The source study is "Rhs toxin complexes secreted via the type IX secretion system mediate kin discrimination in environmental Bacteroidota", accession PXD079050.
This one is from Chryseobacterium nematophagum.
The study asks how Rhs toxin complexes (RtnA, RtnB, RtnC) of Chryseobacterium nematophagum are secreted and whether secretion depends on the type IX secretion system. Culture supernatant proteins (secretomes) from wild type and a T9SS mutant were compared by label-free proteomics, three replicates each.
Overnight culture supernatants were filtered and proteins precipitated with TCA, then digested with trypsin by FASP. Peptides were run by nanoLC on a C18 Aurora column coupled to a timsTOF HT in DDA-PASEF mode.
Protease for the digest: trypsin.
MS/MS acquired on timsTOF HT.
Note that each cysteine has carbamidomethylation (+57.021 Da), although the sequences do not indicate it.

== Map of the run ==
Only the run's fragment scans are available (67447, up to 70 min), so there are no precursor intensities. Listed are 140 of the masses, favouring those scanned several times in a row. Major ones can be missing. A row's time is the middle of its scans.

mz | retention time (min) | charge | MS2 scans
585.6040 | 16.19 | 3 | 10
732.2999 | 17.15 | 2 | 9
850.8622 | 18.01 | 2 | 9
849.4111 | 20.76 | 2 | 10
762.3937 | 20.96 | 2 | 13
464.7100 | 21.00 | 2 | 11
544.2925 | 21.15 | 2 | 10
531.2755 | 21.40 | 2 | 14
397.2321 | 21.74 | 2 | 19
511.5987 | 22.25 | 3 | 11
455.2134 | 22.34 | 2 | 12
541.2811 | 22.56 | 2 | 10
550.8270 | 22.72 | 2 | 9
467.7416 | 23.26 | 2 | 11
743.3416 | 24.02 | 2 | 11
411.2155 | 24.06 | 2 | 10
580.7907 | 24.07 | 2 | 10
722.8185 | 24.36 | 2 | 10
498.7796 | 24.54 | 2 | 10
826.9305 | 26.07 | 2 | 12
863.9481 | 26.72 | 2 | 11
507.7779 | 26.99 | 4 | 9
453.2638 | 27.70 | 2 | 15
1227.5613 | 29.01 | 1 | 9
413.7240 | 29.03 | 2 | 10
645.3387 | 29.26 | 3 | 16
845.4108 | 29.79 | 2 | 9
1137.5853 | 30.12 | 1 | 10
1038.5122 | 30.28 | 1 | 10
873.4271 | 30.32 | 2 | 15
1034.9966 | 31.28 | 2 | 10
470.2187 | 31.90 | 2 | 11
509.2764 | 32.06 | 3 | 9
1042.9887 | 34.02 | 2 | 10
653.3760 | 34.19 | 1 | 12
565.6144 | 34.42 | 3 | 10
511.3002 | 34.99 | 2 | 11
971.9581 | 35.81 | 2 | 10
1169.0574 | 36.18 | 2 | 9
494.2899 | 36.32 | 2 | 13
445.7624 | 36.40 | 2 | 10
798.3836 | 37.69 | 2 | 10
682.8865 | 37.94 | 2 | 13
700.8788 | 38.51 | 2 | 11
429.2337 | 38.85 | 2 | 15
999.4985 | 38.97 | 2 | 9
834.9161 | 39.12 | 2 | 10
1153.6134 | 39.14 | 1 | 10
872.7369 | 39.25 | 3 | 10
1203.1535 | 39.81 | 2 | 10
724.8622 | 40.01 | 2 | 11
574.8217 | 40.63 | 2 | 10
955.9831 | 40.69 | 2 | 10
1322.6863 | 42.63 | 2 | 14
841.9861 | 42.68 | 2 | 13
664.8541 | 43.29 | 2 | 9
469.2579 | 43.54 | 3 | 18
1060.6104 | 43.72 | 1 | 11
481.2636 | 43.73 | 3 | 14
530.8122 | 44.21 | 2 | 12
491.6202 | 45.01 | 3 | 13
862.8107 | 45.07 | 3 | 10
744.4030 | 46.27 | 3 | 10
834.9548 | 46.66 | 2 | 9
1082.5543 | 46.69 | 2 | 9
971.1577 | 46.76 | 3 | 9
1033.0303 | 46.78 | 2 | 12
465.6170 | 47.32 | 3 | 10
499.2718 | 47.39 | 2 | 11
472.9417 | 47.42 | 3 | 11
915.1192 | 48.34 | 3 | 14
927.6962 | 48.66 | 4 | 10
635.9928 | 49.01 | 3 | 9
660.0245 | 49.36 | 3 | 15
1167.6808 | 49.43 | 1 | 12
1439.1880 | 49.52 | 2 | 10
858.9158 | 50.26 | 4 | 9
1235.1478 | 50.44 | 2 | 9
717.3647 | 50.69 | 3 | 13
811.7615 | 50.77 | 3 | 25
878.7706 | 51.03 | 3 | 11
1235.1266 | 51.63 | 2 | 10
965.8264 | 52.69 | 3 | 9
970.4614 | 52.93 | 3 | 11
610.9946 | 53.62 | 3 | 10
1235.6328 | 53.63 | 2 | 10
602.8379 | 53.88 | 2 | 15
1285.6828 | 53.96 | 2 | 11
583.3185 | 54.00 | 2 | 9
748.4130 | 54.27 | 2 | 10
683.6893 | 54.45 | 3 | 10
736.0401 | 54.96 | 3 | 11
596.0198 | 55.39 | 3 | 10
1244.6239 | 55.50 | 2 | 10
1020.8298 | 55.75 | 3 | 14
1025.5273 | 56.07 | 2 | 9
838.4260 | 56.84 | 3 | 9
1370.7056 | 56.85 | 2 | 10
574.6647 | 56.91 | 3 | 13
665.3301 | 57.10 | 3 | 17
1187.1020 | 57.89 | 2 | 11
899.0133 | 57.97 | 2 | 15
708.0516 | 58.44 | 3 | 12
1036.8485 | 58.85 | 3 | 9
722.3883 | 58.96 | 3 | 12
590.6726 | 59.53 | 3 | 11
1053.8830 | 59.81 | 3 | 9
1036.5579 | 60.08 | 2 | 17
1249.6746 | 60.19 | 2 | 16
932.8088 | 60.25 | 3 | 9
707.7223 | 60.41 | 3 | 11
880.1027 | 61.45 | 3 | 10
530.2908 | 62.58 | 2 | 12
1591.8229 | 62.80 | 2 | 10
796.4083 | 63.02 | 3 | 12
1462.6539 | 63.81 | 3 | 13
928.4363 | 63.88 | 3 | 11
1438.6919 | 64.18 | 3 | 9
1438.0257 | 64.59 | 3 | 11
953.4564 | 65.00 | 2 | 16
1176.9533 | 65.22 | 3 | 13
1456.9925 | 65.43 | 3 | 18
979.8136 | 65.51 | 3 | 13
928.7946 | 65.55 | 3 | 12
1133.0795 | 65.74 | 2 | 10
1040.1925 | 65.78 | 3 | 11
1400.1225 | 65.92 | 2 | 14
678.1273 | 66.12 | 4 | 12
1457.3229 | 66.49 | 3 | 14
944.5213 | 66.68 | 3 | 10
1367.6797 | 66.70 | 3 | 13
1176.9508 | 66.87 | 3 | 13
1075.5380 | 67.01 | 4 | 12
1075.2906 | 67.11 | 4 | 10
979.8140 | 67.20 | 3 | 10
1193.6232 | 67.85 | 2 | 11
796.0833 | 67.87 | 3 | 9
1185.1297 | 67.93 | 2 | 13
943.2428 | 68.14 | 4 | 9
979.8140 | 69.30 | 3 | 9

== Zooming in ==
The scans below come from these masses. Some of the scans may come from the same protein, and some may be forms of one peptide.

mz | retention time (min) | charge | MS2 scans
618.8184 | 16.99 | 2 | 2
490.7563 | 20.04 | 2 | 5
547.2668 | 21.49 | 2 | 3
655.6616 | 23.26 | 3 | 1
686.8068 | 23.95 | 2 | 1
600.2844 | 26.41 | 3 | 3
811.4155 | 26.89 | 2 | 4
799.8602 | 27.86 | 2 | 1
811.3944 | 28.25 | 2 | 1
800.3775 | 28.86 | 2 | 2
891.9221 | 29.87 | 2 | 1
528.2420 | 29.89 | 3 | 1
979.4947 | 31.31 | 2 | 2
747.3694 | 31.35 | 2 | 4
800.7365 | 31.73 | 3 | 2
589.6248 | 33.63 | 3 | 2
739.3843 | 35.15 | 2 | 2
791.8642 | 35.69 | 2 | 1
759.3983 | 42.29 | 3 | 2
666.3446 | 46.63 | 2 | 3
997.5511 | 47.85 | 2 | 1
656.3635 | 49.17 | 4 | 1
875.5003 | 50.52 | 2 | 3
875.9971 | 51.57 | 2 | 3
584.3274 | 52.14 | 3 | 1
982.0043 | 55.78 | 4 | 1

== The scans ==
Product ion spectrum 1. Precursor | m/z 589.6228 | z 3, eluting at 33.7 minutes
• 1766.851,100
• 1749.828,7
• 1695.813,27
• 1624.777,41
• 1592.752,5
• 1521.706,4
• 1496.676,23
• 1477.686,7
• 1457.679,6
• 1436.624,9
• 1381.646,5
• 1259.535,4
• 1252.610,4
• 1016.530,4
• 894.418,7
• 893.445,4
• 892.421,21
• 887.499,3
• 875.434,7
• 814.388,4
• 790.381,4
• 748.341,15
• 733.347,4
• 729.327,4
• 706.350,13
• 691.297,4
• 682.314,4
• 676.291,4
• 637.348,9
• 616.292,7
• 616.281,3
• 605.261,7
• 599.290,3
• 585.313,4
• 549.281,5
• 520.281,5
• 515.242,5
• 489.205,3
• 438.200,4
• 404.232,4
Rank 1: AAKDETMKWDMELAK
Match probability: 0.99
Peak identities: y7-NH3 2+ = 438.200, int DMEL = 489.205, b5 = 515.242, b6 = 616.292, y11-H2O 2+ = 682.314, y6 = 706.350, b7-H2O = 729.327, b8 = 875.434, y7 = 892.421, y10 = 1252.610, y11 = 1381.646, b12 = 1436.624, y12 = 1496.676, y13 = 1624.777, y14 = 1695.813, parent = 1766.851

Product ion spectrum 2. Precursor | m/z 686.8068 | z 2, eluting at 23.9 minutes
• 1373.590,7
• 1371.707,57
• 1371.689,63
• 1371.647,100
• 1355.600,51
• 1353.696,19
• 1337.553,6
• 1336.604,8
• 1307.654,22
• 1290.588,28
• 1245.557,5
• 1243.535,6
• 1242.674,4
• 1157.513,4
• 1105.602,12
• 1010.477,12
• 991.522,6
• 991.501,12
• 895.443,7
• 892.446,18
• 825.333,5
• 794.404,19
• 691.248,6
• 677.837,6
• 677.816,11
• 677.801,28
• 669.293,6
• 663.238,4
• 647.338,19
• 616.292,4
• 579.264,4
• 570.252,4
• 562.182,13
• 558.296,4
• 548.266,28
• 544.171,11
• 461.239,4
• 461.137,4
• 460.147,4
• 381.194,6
Rank 1: QSM(+15.99)DTFVSQADK
Match probability: 0.99
Peak identities: b4-H2O = 460.147, b4-NH3 = 461.137, y4 = 461.239, y5 = 548.266, b5-NH3 = 562.182, y10-H2O 2+ = 570.252, y10 2+ = 579.264, y6 = 647.338, parent-H2O 2+ = 677.801, y7 = 794.404, b7 = 825.333, y8 = 895.443, y9 = 1010.477, y10 = 1157.513

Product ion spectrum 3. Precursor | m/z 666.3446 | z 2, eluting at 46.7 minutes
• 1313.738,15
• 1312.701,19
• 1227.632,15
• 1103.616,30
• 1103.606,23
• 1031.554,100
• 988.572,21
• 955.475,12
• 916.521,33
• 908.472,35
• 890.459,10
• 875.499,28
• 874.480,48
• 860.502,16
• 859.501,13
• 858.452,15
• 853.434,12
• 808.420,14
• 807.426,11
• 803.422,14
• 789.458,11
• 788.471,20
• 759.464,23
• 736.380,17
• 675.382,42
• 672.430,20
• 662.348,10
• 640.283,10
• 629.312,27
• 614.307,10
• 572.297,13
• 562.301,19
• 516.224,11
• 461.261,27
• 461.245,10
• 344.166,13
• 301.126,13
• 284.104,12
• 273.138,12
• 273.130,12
Rank 1: NWN(+0.98)GAILTWQK
Match probability: 0.99
Peak identities: a2 = 273.138, b2-NH3 = 284.104, b2 = 301.126, y3 = 461.245, y4 = 562.301, b6-NH3 = 640.283, y5 = 675.382, y6 = 788.471, b8-H2O = 853.434, y7 = 859.501, y8 = 916.521, y9 = 1031.554

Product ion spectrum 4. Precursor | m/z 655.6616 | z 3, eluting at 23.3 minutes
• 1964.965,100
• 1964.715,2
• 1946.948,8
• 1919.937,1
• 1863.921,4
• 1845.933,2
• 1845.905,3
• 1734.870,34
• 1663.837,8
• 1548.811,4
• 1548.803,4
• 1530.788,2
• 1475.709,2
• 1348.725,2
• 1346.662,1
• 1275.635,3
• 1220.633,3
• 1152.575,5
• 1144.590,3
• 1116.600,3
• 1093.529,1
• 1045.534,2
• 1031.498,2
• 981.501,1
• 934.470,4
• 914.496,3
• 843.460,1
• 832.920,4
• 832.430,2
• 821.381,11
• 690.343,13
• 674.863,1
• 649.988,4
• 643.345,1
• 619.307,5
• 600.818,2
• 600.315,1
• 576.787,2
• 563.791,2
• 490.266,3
Rank 1: TEADEAKKSALMAESQQK
Match probability: 0.99
Peak identities: y4 = 490.266, b11-H2O 2+ = 563.791, y5 = 619.307, parent-NH3 3+ = 649.988, y12 2+ = 674.863, y6 = 690.343, y7 = 821.381, y15 2+ = 832.430, y8 = 934.470, b10 = 1031.498, a11 = 1116.600, b11 = 1144.590, y11 = 1220.633, b12 = 1275.635, b13 = 1346.662, y12 = 1348.725, b14 = 1475.709, y14-H2O = 1530.788, y14 = 1548.803, y15 = 1663.837, y16 = 1734.870, y17-H2O = 1845.905, y17 = 1863.921, parent = 1964.965

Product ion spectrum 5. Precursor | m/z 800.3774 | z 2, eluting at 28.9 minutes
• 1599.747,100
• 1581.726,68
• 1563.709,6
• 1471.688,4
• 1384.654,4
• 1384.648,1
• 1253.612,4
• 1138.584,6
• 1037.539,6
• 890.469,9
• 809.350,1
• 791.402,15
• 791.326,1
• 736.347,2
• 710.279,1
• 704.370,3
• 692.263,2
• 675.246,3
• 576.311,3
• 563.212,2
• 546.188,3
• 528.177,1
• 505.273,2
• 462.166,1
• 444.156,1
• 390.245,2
Rank 1: QSMDTFVSQADKSR
Match probability: 0.99
Peak identities: y3 = 390.245, b4-H2O = 444.156, b4 = 462.166, y4 = 505.273, b5-NH3 = 546.188, b5 = 563.212, y5 = 576.311, y6 = 704.370, b6 = 710.279, y13 2+ = 736.347, y7 = 791.402, b7 = 809.350, y8 = 890.469, y9 = 1037.539, y10 = 1138.584, y11 = 1253.612, y12 = 1384.654, y13 = 1471.688, parent = 1599.747

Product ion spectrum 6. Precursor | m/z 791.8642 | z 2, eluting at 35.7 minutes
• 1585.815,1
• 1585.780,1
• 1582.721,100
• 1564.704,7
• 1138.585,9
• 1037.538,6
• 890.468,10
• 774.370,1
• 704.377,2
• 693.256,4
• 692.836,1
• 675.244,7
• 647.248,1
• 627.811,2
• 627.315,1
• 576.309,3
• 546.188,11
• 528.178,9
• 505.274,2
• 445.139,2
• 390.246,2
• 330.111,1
Against scan 5, the neutral mass is about 17.03 Da lighter. Recurring here: that scan's y3, y4, y5, y6, y8, y9 and y10. Shifted by that mass: that scan's b4 to 445.139, b5 to 546.188, b6 to 693.256.
Rank 1: (-17.03)-QSMDTFVSQADKSR
Match probability: 0.99
Peak identities: b3 = 330.111, y3 = 390.246, b4 = 445.139, y4 = 505.274, b5-H2O = 528.178, b5 = 546.188, y5 = 576.309, y11 2+ = 627.315, y11 2+ isotope = 627.811, b6-H2O = 675.244, y12 2+ = 692.836, b6 = 693.256, y6 = 704.377, y7-NH3 = 774.370, y8 = 890.468, y9 = 1037.538, y10 = 1138.585, parent = 1582.721

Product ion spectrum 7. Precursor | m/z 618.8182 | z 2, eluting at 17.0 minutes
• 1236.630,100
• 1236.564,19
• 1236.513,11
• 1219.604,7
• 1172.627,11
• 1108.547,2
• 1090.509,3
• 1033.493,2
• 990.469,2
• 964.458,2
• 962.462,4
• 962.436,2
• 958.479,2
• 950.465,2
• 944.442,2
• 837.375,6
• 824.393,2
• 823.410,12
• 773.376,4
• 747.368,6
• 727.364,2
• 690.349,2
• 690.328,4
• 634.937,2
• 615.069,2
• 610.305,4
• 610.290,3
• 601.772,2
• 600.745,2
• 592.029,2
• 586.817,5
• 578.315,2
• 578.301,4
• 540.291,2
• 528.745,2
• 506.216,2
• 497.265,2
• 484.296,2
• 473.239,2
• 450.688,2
Rank 1: KSALM(+15.99)AESQQK
Match probability: 0.90
Peak identities: y4-NH3 = 473.239, parent-CH4SO 2+ = 586.817, parent-NH3 2+ = 610.305, y6 = 690.349, b7 = 747.368, y7-CH4SO = 773.376, y7 = 837.375, b9-H2O = 944.442, y8 = 950.465, b9 = 962.462, b10 = 1090.509, y10 = 1108.547, parent = 1236.630

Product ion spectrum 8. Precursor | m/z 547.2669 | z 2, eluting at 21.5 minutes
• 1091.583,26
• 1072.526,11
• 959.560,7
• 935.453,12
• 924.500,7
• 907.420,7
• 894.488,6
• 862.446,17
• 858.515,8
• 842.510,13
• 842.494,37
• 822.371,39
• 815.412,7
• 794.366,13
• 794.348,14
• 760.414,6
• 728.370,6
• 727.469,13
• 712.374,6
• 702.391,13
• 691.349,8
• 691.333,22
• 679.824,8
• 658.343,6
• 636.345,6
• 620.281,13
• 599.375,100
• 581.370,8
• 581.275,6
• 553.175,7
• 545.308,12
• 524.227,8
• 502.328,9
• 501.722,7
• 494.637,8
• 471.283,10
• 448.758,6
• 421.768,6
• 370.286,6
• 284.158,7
Rank 1: SALMAESQQ(+0.98)K
Match probability: 0.45
Not ruled out: SALMAESQ(+0.98)QK (prob. 0.35)
Peak identities (top candidate): y5 = 620.281, y6 = 691.333, y7 = 822.371, y8 = 935.453

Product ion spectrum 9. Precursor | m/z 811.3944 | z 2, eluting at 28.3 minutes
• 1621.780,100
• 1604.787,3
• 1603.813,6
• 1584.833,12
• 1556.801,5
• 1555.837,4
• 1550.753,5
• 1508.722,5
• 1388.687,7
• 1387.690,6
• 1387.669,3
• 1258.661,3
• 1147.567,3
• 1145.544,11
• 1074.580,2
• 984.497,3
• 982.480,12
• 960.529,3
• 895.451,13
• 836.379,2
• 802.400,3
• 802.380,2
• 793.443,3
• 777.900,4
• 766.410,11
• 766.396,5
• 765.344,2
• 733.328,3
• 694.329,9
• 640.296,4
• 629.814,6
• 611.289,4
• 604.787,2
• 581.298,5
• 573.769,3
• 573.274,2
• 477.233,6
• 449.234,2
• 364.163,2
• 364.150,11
Rank 1: AYQ(+0.98)LYSEGKYAEAK
Match probability: 0.99
Peak identities: b3 = 364.150, b4 = 477.233, y10 2+ = 573.274, y5 = 581.298, y11 2+ = 629.814, b5 = 640.296, y12 2+ = 694.329, y7 = 766.410, parent-H2O 2+ = 802.380, y8 = 895.451, y9 = 982.480, y10 = 1145.544, y12 = 1387.669, y13 = 1550.753, parent = 1621.780

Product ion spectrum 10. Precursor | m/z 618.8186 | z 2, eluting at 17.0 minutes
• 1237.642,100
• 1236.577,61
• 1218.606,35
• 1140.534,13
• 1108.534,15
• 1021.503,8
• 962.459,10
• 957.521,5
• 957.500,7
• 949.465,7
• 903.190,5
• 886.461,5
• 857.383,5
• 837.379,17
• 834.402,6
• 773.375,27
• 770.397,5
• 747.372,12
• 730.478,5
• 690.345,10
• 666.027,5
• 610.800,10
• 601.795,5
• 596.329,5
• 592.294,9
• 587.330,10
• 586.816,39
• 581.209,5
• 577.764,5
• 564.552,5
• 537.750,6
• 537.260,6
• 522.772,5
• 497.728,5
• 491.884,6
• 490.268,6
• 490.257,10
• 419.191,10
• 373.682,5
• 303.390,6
The same precursor as scan 7 and at about the same time. Shared peaks include that scan's b7, b9, y6, y7 and y10.
Rank 1: KSALM(+15.99)AESQQK
Match probability: 0.99
Peak identities: y7 2+ = 419.191, y4 = 490.257, b10-NH3 2+ = 537.260, parent-CH4SO 2+ = 586.816, y6 = 690.345, b7 = 747.372, y7-CH4SO = 773.375, b8 = 834.402, y7 = 837.379, y8-CH4SO = 886.461, y9-CH4SO = 957.500, b9 = 962.459, y9 = 1021.503, y10 = 1108.534

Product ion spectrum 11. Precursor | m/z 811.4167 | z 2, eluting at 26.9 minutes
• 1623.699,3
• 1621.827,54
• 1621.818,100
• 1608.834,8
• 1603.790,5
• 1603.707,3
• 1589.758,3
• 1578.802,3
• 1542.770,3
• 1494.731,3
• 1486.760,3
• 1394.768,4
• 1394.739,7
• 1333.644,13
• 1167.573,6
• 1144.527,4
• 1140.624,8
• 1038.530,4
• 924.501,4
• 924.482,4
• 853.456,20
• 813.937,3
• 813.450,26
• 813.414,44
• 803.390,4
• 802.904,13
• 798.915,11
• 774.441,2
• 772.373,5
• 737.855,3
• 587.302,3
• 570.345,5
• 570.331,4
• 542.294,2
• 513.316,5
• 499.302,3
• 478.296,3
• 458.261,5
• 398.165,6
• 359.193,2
Rank 1: KQVAANSQDSDALFK
Match probability: 0.60
Peak identities: y4 = 478.296, parent-NH3 2+ = 802.904, b11 = 1144.527, parent = 1621.818

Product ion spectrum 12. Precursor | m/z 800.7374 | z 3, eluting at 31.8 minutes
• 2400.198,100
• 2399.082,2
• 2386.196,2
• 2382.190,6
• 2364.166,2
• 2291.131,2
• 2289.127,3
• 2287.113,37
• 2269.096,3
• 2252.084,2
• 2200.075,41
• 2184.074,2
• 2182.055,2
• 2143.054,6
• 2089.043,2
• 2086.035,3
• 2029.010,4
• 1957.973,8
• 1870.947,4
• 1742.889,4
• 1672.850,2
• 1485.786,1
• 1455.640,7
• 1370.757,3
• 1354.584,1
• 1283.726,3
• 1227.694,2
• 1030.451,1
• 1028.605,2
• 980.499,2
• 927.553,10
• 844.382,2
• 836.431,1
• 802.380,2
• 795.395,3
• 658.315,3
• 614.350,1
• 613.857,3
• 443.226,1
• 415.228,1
Rank 1: ISGGGASQADADSGPTTPEIEALKK
Match probability: 0.99
Peak identities: a6 = 415.228, b6 = 443.226, y11 2+ = 613.857, b8 = 658.315, y16 2+ = 836.431, b10 = 844.382, y8 = 927.553, y9 = 1028.605, b12 = 1030.451, y12 = 1283.726, b16-H2O = 1354.584, y13 = 1370.757, b17-H2O = 1455.640, y14 = 1485.786, y17 = 1742.889, y18 = 1870.947, y19 = 1957.973, y20 = 2029.010, y21 = 2086.035, y22 = 2143.054, y23-H2O = 2182.055, y23 = 2200.075, y24-H2O = 2269.096, y24 = 2287.113, parent = 2400.198

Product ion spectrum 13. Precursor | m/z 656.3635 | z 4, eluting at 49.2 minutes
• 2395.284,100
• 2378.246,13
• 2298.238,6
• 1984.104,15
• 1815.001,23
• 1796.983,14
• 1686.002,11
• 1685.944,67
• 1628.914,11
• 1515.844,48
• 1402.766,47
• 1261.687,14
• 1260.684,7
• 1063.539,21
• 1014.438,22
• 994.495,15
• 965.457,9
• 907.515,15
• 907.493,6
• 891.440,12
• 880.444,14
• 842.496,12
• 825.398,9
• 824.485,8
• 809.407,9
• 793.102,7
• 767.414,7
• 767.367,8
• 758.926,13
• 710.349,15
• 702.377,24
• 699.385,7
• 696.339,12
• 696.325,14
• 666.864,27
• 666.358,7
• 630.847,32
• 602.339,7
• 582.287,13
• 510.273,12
Rank 1: VQPADQGLQGLIAAGLAKTEADEAKK
Match probability: 0.99
Peak identities: y9 2+ = 510.273, int PADQGL = 582.287, y11 2+ = 602.339, y12 2+ = 630.847, y13 2+ = 666.358, b7 = 696.325, b8 = 809.407, y8 = 891.440, y18 2+ = 907.515, b10 = 994.495, y12 = 1260.684, y14 = 1402.766, y15 = 1515.844, y16 = 1628.914, y17 = 1685.944, y18-NH3 = 1796.983, b19-H2O = 1815.001, y20 = 1984.104, y23 = 2298.238, y24-NH3 = 2378.246, y24 = 2395.284

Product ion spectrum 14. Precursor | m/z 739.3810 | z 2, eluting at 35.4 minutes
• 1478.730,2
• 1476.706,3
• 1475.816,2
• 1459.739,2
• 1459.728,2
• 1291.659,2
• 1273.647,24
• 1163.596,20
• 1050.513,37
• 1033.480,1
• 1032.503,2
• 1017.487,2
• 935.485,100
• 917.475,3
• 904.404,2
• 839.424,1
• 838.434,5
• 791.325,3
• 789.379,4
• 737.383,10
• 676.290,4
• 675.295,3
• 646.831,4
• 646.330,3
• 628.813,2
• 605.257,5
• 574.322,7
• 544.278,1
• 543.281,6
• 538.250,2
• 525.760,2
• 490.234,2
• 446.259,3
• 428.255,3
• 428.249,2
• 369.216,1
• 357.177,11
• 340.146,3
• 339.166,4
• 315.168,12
Rank 1: SVQLDPTYQDAIK
Match probability: 0.99
Peak identities: b3 = 315.168, int QLD = 357.177, b4 = 428.249, y4 = 446.259, int PTYQ = 490.234, y9 2+ = 525.760, b5 = 543.281, y5 = 574.322, int PTYQD = 605.257, y11 2+ = 646.330, y6 = 737.383, y7 = 838.434, y8-H2O = 917.475, y8 = 935.485, b9 = 1032.503, y9-NH3 = 1033.480, y9 = 1050.513, y10 = 1163.596, y11-H2O = 1273.647, y11 = 1291.659

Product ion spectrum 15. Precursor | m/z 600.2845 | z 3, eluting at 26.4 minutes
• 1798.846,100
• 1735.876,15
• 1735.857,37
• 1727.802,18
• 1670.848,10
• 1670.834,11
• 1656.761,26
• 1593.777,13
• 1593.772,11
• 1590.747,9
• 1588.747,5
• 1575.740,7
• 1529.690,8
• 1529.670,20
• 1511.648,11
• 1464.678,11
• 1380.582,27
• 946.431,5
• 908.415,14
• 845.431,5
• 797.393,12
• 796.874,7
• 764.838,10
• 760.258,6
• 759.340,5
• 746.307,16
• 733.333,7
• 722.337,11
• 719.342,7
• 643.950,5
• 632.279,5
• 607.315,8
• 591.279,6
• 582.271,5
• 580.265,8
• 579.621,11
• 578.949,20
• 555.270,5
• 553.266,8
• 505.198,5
Rank 1: AAKDETM(+15.99)KWDM(+15.99)ELAK
Match probability: 0.90
Peak identities: int DM(+15.99)EL = 505.198, parent-CH4SO 3+ = 578.949, y5 = 607.315, y6 = 722.337, b7-NH3 = 746.307, y12 2+ = 764.838, y7 = 908.415, y12-CH4SO = 1464.678, y12-NH3 = 1511.648, y13 = 1656.761, y14 = 1727.802, parent = 1798.846

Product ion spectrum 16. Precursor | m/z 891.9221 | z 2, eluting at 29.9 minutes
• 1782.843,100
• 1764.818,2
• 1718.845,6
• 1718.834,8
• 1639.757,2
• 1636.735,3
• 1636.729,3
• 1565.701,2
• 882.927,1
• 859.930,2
Rank 1: AAKDETM(+15.99)KWDMELAK
Match probability: 0.30
Not ruled out: AAKDETMKWDM(+15.99)ELAK (prob. 0.30)
Peak identities (top candidate): parent-CH4SO 2+ = 859.930, parent-H2O 2+ = 882.927, b13 = 1565.701, b14 = 1636.735, parent = 1782.843

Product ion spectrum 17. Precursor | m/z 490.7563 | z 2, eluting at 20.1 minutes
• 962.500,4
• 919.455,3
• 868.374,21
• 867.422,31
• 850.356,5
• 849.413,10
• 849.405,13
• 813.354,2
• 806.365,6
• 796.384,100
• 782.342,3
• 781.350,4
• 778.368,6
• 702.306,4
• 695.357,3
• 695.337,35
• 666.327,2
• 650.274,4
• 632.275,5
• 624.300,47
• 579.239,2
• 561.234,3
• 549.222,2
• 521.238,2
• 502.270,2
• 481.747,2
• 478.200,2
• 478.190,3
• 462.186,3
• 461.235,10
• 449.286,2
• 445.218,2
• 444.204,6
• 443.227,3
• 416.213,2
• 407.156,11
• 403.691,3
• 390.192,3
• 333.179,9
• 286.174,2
Rank 1: LATAYQDAK
Match probability: 0.99
Peak identities: b3 = 286.174, y3 = 333.179, int YQD = 407.156, y4-H2O = 443.227, y4 = 461.235, parent-H2O 2+ = 481.747, b5-H2O = 502.270, y5 = 624.300, y6 = 695.337, y7-H2O = 778.368, y7 = 796.384, y8-H2O = 849.413, y8 = 867.422

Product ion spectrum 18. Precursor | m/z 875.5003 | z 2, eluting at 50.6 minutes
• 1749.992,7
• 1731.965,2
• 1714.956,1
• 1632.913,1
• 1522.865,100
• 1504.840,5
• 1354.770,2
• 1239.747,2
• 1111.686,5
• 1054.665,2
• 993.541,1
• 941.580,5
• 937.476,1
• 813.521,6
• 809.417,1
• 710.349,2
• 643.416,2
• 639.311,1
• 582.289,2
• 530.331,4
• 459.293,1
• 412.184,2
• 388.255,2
Against scan 13, the neutral mass is about 872.44 Da lighter. Recurring here: scan 13's b8. Moved by the same mass: that scan's y12 to 388.255 (y4 here), y14 to 530.331 (y6 here), y15 to 643.416 (y7 here), y17 to 813.521 (y9 here), y20 to 1111.686 (y12 here).
Rank 1: VQPADQGLQGLIAAGLAK
Match probability: 0.99
Peak identities: y4 = 388.255, int QPAD = 412.184, y5 = 459.293, y6 = 530.331, int PADQGL = 582.289, b6 = 639.311, y7 = 643.416, b8 = 809.417, y9 = 813.521, b9 = 937.476, y10 = 941.580, y11 = 1054.665, y12 = 1111.686, y13 = 1239.747, y14 = 1354.770, y16-H2O = 1504.840, y16 = 1522.865, y17-H2O = 1632.913, parent = 1749.992

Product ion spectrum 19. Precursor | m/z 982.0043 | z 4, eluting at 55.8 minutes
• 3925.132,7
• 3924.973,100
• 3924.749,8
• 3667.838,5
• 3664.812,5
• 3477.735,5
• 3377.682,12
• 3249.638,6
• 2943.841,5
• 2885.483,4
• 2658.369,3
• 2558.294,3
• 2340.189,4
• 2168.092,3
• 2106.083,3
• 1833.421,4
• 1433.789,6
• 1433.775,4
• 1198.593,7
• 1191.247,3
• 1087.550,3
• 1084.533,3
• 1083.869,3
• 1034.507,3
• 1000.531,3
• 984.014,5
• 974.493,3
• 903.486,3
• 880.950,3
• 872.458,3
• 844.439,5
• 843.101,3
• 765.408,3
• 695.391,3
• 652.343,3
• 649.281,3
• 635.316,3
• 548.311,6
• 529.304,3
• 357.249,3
Rank 1: FISTVKPADQEANKQTLAYAYFAVAYMSKDTDLPK
Match probability: 0.90
Peak identities: y3 = 357.249, b5 = 548.311, b12-H2O 2+ = 635.316, b14 2+ = 765.408, y8 = 903.486, y9 = 1034.507, y29 3+ = 1083.869, y21 2+ = 1198.593, b19 = 2106.083, b21 = 2340.189, b23 = 2558.294, y29 = 3249.638, y30 = 3377.682, y33 = 3664.812, parent = 3924.973

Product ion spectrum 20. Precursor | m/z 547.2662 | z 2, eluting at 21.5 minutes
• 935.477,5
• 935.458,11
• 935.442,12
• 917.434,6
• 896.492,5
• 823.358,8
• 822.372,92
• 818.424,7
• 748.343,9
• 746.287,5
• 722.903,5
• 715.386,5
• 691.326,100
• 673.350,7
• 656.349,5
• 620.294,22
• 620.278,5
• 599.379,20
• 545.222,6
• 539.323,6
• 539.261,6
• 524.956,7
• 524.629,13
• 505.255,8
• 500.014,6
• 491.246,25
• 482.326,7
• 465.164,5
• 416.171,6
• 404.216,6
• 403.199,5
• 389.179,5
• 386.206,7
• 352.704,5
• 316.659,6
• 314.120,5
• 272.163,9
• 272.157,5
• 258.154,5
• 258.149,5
Rank 1: SALMAESQ(+0.98)QK
Match probability: 0.60
Not ruled out: SALMAESQQ(+0.98)K (prob. 0.35)
Peak identities (top candidate): y2-NH3 = 258.149, b3 = 272.163, y3-H2O = 386.206, b4 = 403.199, y3 = 404.216, y4 = 491.246, y5 = 620.294, y6 = 691.326, y7 = 822.372, y8-H2O = 917.434, y8 = 935.458

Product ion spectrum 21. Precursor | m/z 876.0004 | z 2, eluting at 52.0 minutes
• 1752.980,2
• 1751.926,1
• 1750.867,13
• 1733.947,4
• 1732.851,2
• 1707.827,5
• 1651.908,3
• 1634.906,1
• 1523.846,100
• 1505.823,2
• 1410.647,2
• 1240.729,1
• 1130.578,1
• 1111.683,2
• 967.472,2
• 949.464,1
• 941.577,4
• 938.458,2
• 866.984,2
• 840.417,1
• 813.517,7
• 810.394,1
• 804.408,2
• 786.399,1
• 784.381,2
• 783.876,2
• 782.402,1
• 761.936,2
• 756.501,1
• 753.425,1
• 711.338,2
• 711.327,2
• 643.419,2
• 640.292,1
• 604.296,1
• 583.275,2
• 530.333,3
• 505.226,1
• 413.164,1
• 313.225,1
Compared with scan 18, this peptide measures about 1.00 Da heavier. Recurring here: that scan's y6, y7, y9, y10 and y12. Moved by the same mass: that scan's b9 to 938.458, y13 to 1240.729, y16 to 1523.846.
Rank 1: VQPADQ(+0.98)GLQGLIAAGLAK
Match probability: 0.90
Peak identities: y3-H2O = 313.225, int PADQ(+0.98) = 413.164, y6 = 530.333, int PADQ(+0.98)GL = 583.275, b6 = 640.292, y7 = 643.419, y16-H2O 2+ = 753.425, y8 = 756.501, a8 = 782.402, b8 = 810.394, y9 = 813.517, parent-H2O 2+ = 866.984, b9 = 938.458, y10 = 941.577, y12 = 1111.683, y13 = 1240.729, y16-H2O = 1505.823, y16 = 1523.846, y17 = 1651.908

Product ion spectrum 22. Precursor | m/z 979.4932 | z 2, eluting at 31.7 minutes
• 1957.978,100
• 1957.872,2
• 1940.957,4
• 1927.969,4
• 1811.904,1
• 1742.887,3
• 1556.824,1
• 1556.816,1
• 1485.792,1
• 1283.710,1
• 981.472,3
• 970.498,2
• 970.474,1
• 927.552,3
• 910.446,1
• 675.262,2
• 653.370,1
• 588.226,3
Against scan 12, this peptide measures about 442.22 Da lighter. The peaks in common include scan 12's y8, y12, y14 and y17. Moved by the same mass: scan 12's b12 to 588.226 (b6 here).
Rank 1: SQADADSGPTTPEIEALKK
Match probability: 0.90
Peak identities: b6 = 588.226, b7 = 675.262, y8 = 927.552, parent-H2O 2+ = 970.474, y12 = 1283.710, y14 = 1485.792, y15 = 1556.816, y17 = 1742.887, parent = 1957.978

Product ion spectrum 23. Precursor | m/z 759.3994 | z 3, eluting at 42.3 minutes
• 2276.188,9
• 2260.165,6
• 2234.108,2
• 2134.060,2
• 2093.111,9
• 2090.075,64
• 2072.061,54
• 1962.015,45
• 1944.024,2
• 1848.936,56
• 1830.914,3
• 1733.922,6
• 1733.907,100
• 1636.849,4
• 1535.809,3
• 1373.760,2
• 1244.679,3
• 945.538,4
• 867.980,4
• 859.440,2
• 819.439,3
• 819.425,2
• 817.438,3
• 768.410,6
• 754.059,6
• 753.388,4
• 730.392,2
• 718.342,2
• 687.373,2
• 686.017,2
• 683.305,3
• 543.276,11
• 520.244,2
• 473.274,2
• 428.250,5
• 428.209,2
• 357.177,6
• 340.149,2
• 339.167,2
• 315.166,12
Against scan 14, the neutral mass is about 798.43 Da heavier. The peaks in common include that scan's b3, b4 and b5. Moved by the same mass: scan 14's y4 to 1244.679 (y11 here), y6 to 1535.809 (y13 here), y7 to 1636.849 (y14 here), y8 to 1733.907 (y15 here), y9 to 1848.936 (y16 here).
Rank 1: SVQLDPTYQDAIKLNSEINK
Match probability: 0.90
Peak identities: b3 = 315.166, int QLD = 357.177, b4 = 428.250, y8 2+ = 473.274, b5 = 543.276, parent-H2O 3+ = 753.388, y13 2+ = 768.410, y7 = 817.438, y8 = 945.538, y11 = 1244.679, y13 = 1535.809, y14 = 1636.849, y15 = 1733.907, y16-H2O = 1830.914, y16 = 1848.936, y17-H2O = 1944.024, y17 = 1962.015, y18-H2O = 2072.061, y18 = 2090.075, parent = 2276.188

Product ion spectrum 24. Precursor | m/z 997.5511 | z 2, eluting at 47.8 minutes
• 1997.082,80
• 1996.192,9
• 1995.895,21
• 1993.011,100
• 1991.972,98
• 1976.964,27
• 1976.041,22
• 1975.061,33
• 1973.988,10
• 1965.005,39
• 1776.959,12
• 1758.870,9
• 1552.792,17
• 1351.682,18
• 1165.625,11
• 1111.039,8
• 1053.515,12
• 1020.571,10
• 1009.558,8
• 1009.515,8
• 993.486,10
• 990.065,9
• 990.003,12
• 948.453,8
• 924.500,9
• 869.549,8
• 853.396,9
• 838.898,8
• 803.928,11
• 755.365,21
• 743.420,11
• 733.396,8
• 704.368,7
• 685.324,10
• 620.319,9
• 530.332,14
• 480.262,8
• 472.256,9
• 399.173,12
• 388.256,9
Against scan 18, the neutral mass is about 244.10 Da heavier. Shared peaks include that scan's y4 and y6. Moved by the same mass: that scan's b8 to 1053.515 (b10 here).
Rank 1: SRVQ(+0.98)PADQGLQGLIAAGLAK
Match probability: 0.80
Peak identities: y4 = 388.256, b4 = 472.256, y6 = 530.332, b7 = 755.365, b16 2+ = 803.928, b19 2+ = 924.500, b10 = 1053.515, b13 = 1351.682, b18 = 1776.959

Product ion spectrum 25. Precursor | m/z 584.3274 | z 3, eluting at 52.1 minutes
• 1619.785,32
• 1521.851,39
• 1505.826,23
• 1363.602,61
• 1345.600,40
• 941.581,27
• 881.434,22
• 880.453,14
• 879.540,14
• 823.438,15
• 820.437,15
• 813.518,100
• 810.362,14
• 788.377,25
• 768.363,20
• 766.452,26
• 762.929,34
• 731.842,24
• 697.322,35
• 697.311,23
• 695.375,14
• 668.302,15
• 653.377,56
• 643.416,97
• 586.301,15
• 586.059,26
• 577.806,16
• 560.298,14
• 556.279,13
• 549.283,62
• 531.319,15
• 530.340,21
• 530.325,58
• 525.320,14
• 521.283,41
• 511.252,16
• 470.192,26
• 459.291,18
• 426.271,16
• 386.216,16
The same neutral mass as scan 21, in a different charge state and at about the same time. Recurring here: that scan's y6, y7, y9 and y10.
Rank 1: VQPADQ(+0.98)GLQGLIAAGLAK
Match probability: 0.75
Not ruled out: VQ(+0.98)PADQGLQGLIAAGLAK (prob. 0.10)
Peak identities (top candidate): y5 = 459.291, b5 = 511.252, y6 = 530.325, y7 = 643.416, b7 = 697.311, y9 = 813.518, y10 = 941.581, y16-H2O = 1505.826

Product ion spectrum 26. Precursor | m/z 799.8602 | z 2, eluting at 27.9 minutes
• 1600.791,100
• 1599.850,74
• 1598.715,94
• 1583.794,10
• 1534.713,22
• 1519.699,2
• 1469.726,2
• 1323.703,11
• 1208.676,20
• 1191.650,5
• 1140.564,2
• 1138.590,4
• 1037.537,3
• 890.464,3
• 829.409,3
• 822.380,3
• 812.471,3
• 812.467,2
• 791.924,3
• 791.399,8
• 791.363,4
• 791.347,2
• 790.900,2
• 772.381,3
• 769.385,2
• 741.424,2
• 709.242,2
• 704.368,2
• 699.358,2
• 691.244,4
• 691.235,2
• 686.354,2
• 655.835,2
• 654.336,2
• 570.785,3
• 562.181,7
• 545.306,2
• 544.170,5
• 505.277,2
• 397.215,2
Compared with scan 6, the neutral mass is about 15.99 Da heavier. Shared peaks include scan 6's y4, y6, y8, y9 and y10. Shifted by that mass: that scan's b5 to 562.181, b6 to 709.242.
Rank 1: (-17.03)-QSM(+15.99)DTFVSQADKSR
Match probability: 0.90
Peak identities: y4 = 505.277, b5-H2O = 544.170, b5 = 562.181, y6-H2O = 686.354, b6-H2O = 691.235, y6 = 704.368, b6 = 709.242, parent-NH3 2+ = 791.347, y7 = 791.399, y8 = 890.464, y9 = 1037.537, y10 = 1138.590, parent = 1598.715

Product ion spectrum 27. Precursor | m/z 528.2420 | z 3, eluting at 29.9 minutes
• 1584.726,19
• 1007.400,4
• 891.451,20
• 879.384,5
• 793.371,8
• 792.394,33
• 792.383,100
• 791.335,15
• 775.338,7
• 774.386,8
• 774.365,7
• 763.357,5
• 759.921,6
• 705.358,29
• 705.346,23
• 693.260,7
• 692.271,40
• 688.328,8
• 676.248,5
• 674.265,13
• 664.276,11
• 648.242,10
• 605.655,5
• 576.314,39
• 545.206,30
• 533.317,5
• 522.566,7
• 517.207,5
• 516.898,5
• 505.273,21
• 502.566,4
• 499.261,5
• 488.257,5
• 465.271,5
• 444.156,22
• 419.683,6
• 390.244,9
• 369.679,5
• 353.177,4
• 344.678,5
Same neutral mass as scan 6, in a different charge state, but 6 min earlier. The peaks in common include scan 6's b6, y3, y4 and y5.
Rank 1: (-17.03)-QSMDTFVSQADKSR
Match probability: 0.90
Peak identities: y3 = 390.244, y4 = 505.273, parent-NH3 3+ = 522.566, y5 = 576.314, b6 = 693.260, y7-NH3 = 774.365, b9 = 1007.400

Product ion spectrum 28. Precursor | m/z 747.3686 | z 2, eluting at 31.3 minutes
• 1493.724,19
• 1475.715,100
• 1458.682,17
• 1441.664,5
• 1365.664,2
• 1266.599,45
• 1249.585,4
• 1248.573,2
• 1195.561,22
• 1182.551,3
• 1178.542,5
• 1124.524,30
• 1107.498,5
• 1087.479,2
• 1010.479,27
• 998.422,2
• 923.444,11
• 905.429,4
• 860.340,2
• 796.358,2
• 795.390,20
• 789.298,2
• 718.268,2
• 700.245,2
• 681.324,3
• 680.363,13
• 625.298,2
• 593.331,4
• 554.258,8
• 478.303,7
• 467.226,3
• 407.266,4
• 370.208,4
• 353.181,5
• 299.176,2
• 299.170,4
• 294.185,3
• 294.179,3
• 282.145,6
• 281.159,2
Rank 1: QVAANSQDSDALFK
Match probability: 0.99
Peak identities: b3-H2O = 281.159, b3-NH3 = 282.145, y2 = 294.179, b3 = 299.170, b4-NH3 = 353.181, b4 = 370.208, y3 = 407.266, b5-NH3 = 467.226, y4 = 478.303, b6-NH3 = 554.258, y5 = 593.331, y6 = 680.363, y7 = 795.390, b8-H2O = 796.358, y8-H2O = 905.429, y8 = 923.444, b10-H2O = 998.422, y9 = 1010.479, y10-NH3 = 1107.498, y10 = 1124.524, y11-NH3 = 1178.542, y11 = 1195.561, y12 = 1266.599, y13 = 1365.664, parent = 1493.724

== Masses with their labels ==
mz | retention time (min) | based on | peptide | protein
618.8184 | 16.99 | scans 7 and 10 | KSALM(+15.99)AESQQK | Tetratricopeptide repeat protein (A0A3M7L824)
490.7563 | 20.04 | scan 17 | LATAYQDAK | Tetratricopeptide repeat protein (A0A3M7L824)
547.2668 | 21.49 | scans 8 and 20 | SALMAESQ(+0.98)QK (site uncertain) | Tetratricopeptide repeat protein (A0A3M7L824)
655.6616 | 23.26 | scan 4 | TEADEAKKSALMAESQQK | Tetratricopeptide repeat protein (A0A3M7L824)
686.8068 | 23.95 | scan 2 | QSM(+15.99)DTFVSQADK | Tetratricopeptide repeat protein (A0A3M7L824)
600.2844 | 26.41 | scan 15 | AAKDETM(+15.99)KWDM(+15.99)ELAK | Tetratricopeptide repeat protein (A0A3M7L824)
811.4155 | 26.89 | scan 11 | KQVAANSQDSDALFK (uncertain) | Tetratricopeptide repeat protein (A0A3M7L824), if the peptide is right
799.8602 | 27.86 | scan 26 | (-17.03)-QSM(+15.99)DTFVSQADKSR | Tetratricopeptide repeat protein (A0A3M7L824)
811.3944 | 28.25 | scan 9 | AYQ(+0.98)LYSEGKYAEAK | Tetratricopeptide repeat protein (A0A3M7L824)
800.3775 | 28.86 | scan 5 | QSMDTFVSQADKSR | Tetratricopeptide repeat protein (A0A3M7L824)
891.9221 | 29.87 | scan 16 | AAKDETM(+15.99)KWDMELAK (only a guess) | Tetratricopeptide repeat protein (A0A3M7L824), if the peptide is right
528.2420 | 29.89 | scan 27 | (-17.03)-QSMDTFVSQADKSR | Tetratricopeptide repeat protein (A0A3M7L824)
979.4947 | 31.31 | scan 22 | SQADADSGPTTPEIEALKK | Tetratricopeptide repeat protein (A0A3M7L824)
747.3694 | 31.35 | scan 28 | QVAANSQDSDALFK | Tetratricopeptide repeat protein (A0A3M7L824)
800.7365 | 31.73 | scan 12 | ISGGGASQADADSGPTTPEIEALKK | Tetratricopeptide repeat protein (A0A3M7L824)
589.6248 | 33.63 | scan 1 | AAKDETMKWDMELAK | Tetratricopeptide repeat protein (A0A3M7L824)
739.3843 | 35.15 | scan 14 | SVQLDPTYQDAIK | Tetratricopeptide repeat protein (A0A3M7L824)
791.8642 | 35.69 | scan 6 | (-17.03)-QSMDTFVSQADKSR | Tetratricopeptide repeat protein (A0A3M7L824)
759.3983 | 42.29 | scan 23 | SVQLDPTYQDAIKLNSEINK | Tetratricopeptide repeat protein (A0A3M7L824)
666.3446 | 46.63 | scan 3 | NWN(+0.98)GAILTWQK | Tetratricopeptide repeat protein (A0A3M7L824)
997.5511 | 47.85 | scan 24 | SRVQ(+0.98)PADQGLQGLIAAGLAK (uncertain) | Tetratricopeptide repeat protein (A0A3M7L824), if the peptide is right
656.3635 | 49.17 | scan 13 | VQPADQGLQGLIAAGLAKTEADEAKK | Tetratricopeptide repeat protein (A0A3M7L824)
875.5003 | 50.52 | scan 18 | VQPADQGLQGLIAAGLAK | Tetratricopeptide repeat protein (A0A3M7L824)
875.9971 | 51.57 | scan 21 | VQPADQ(+0.98)GLQGLIAAGLAK | Tetratricopeptide repeat protein (A0A3M7L824)
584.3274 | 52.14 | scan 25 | VQPADQ(+0.98)GLQGLIAAGLAK (site uncertain) | Tetratricopeptide repeat protein (A0A3M7L824)
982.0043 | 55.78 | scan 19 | FISTVKPADQEANKQTLAYAYFAVAYMSKDTDLPK | Tetratricopeptide repeat protein (A0A3M7L824)

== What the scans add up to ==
- Scans 1, 2, 3, 4, 5, 6, 7, 9, 10, 12, 13, 14, 15, 17, 18, 19, 20, 21, 22, 23, 25, 26, 27 and 28: 17 peptides of Tetratricopeptide repeat protein (D1632_17585, A0A3M7L824). These scans cover residues 311-374, 380-453, 488-522 and 530-549 of its 549 residues. Scans 8, 11, 16 and 24 may belong here too.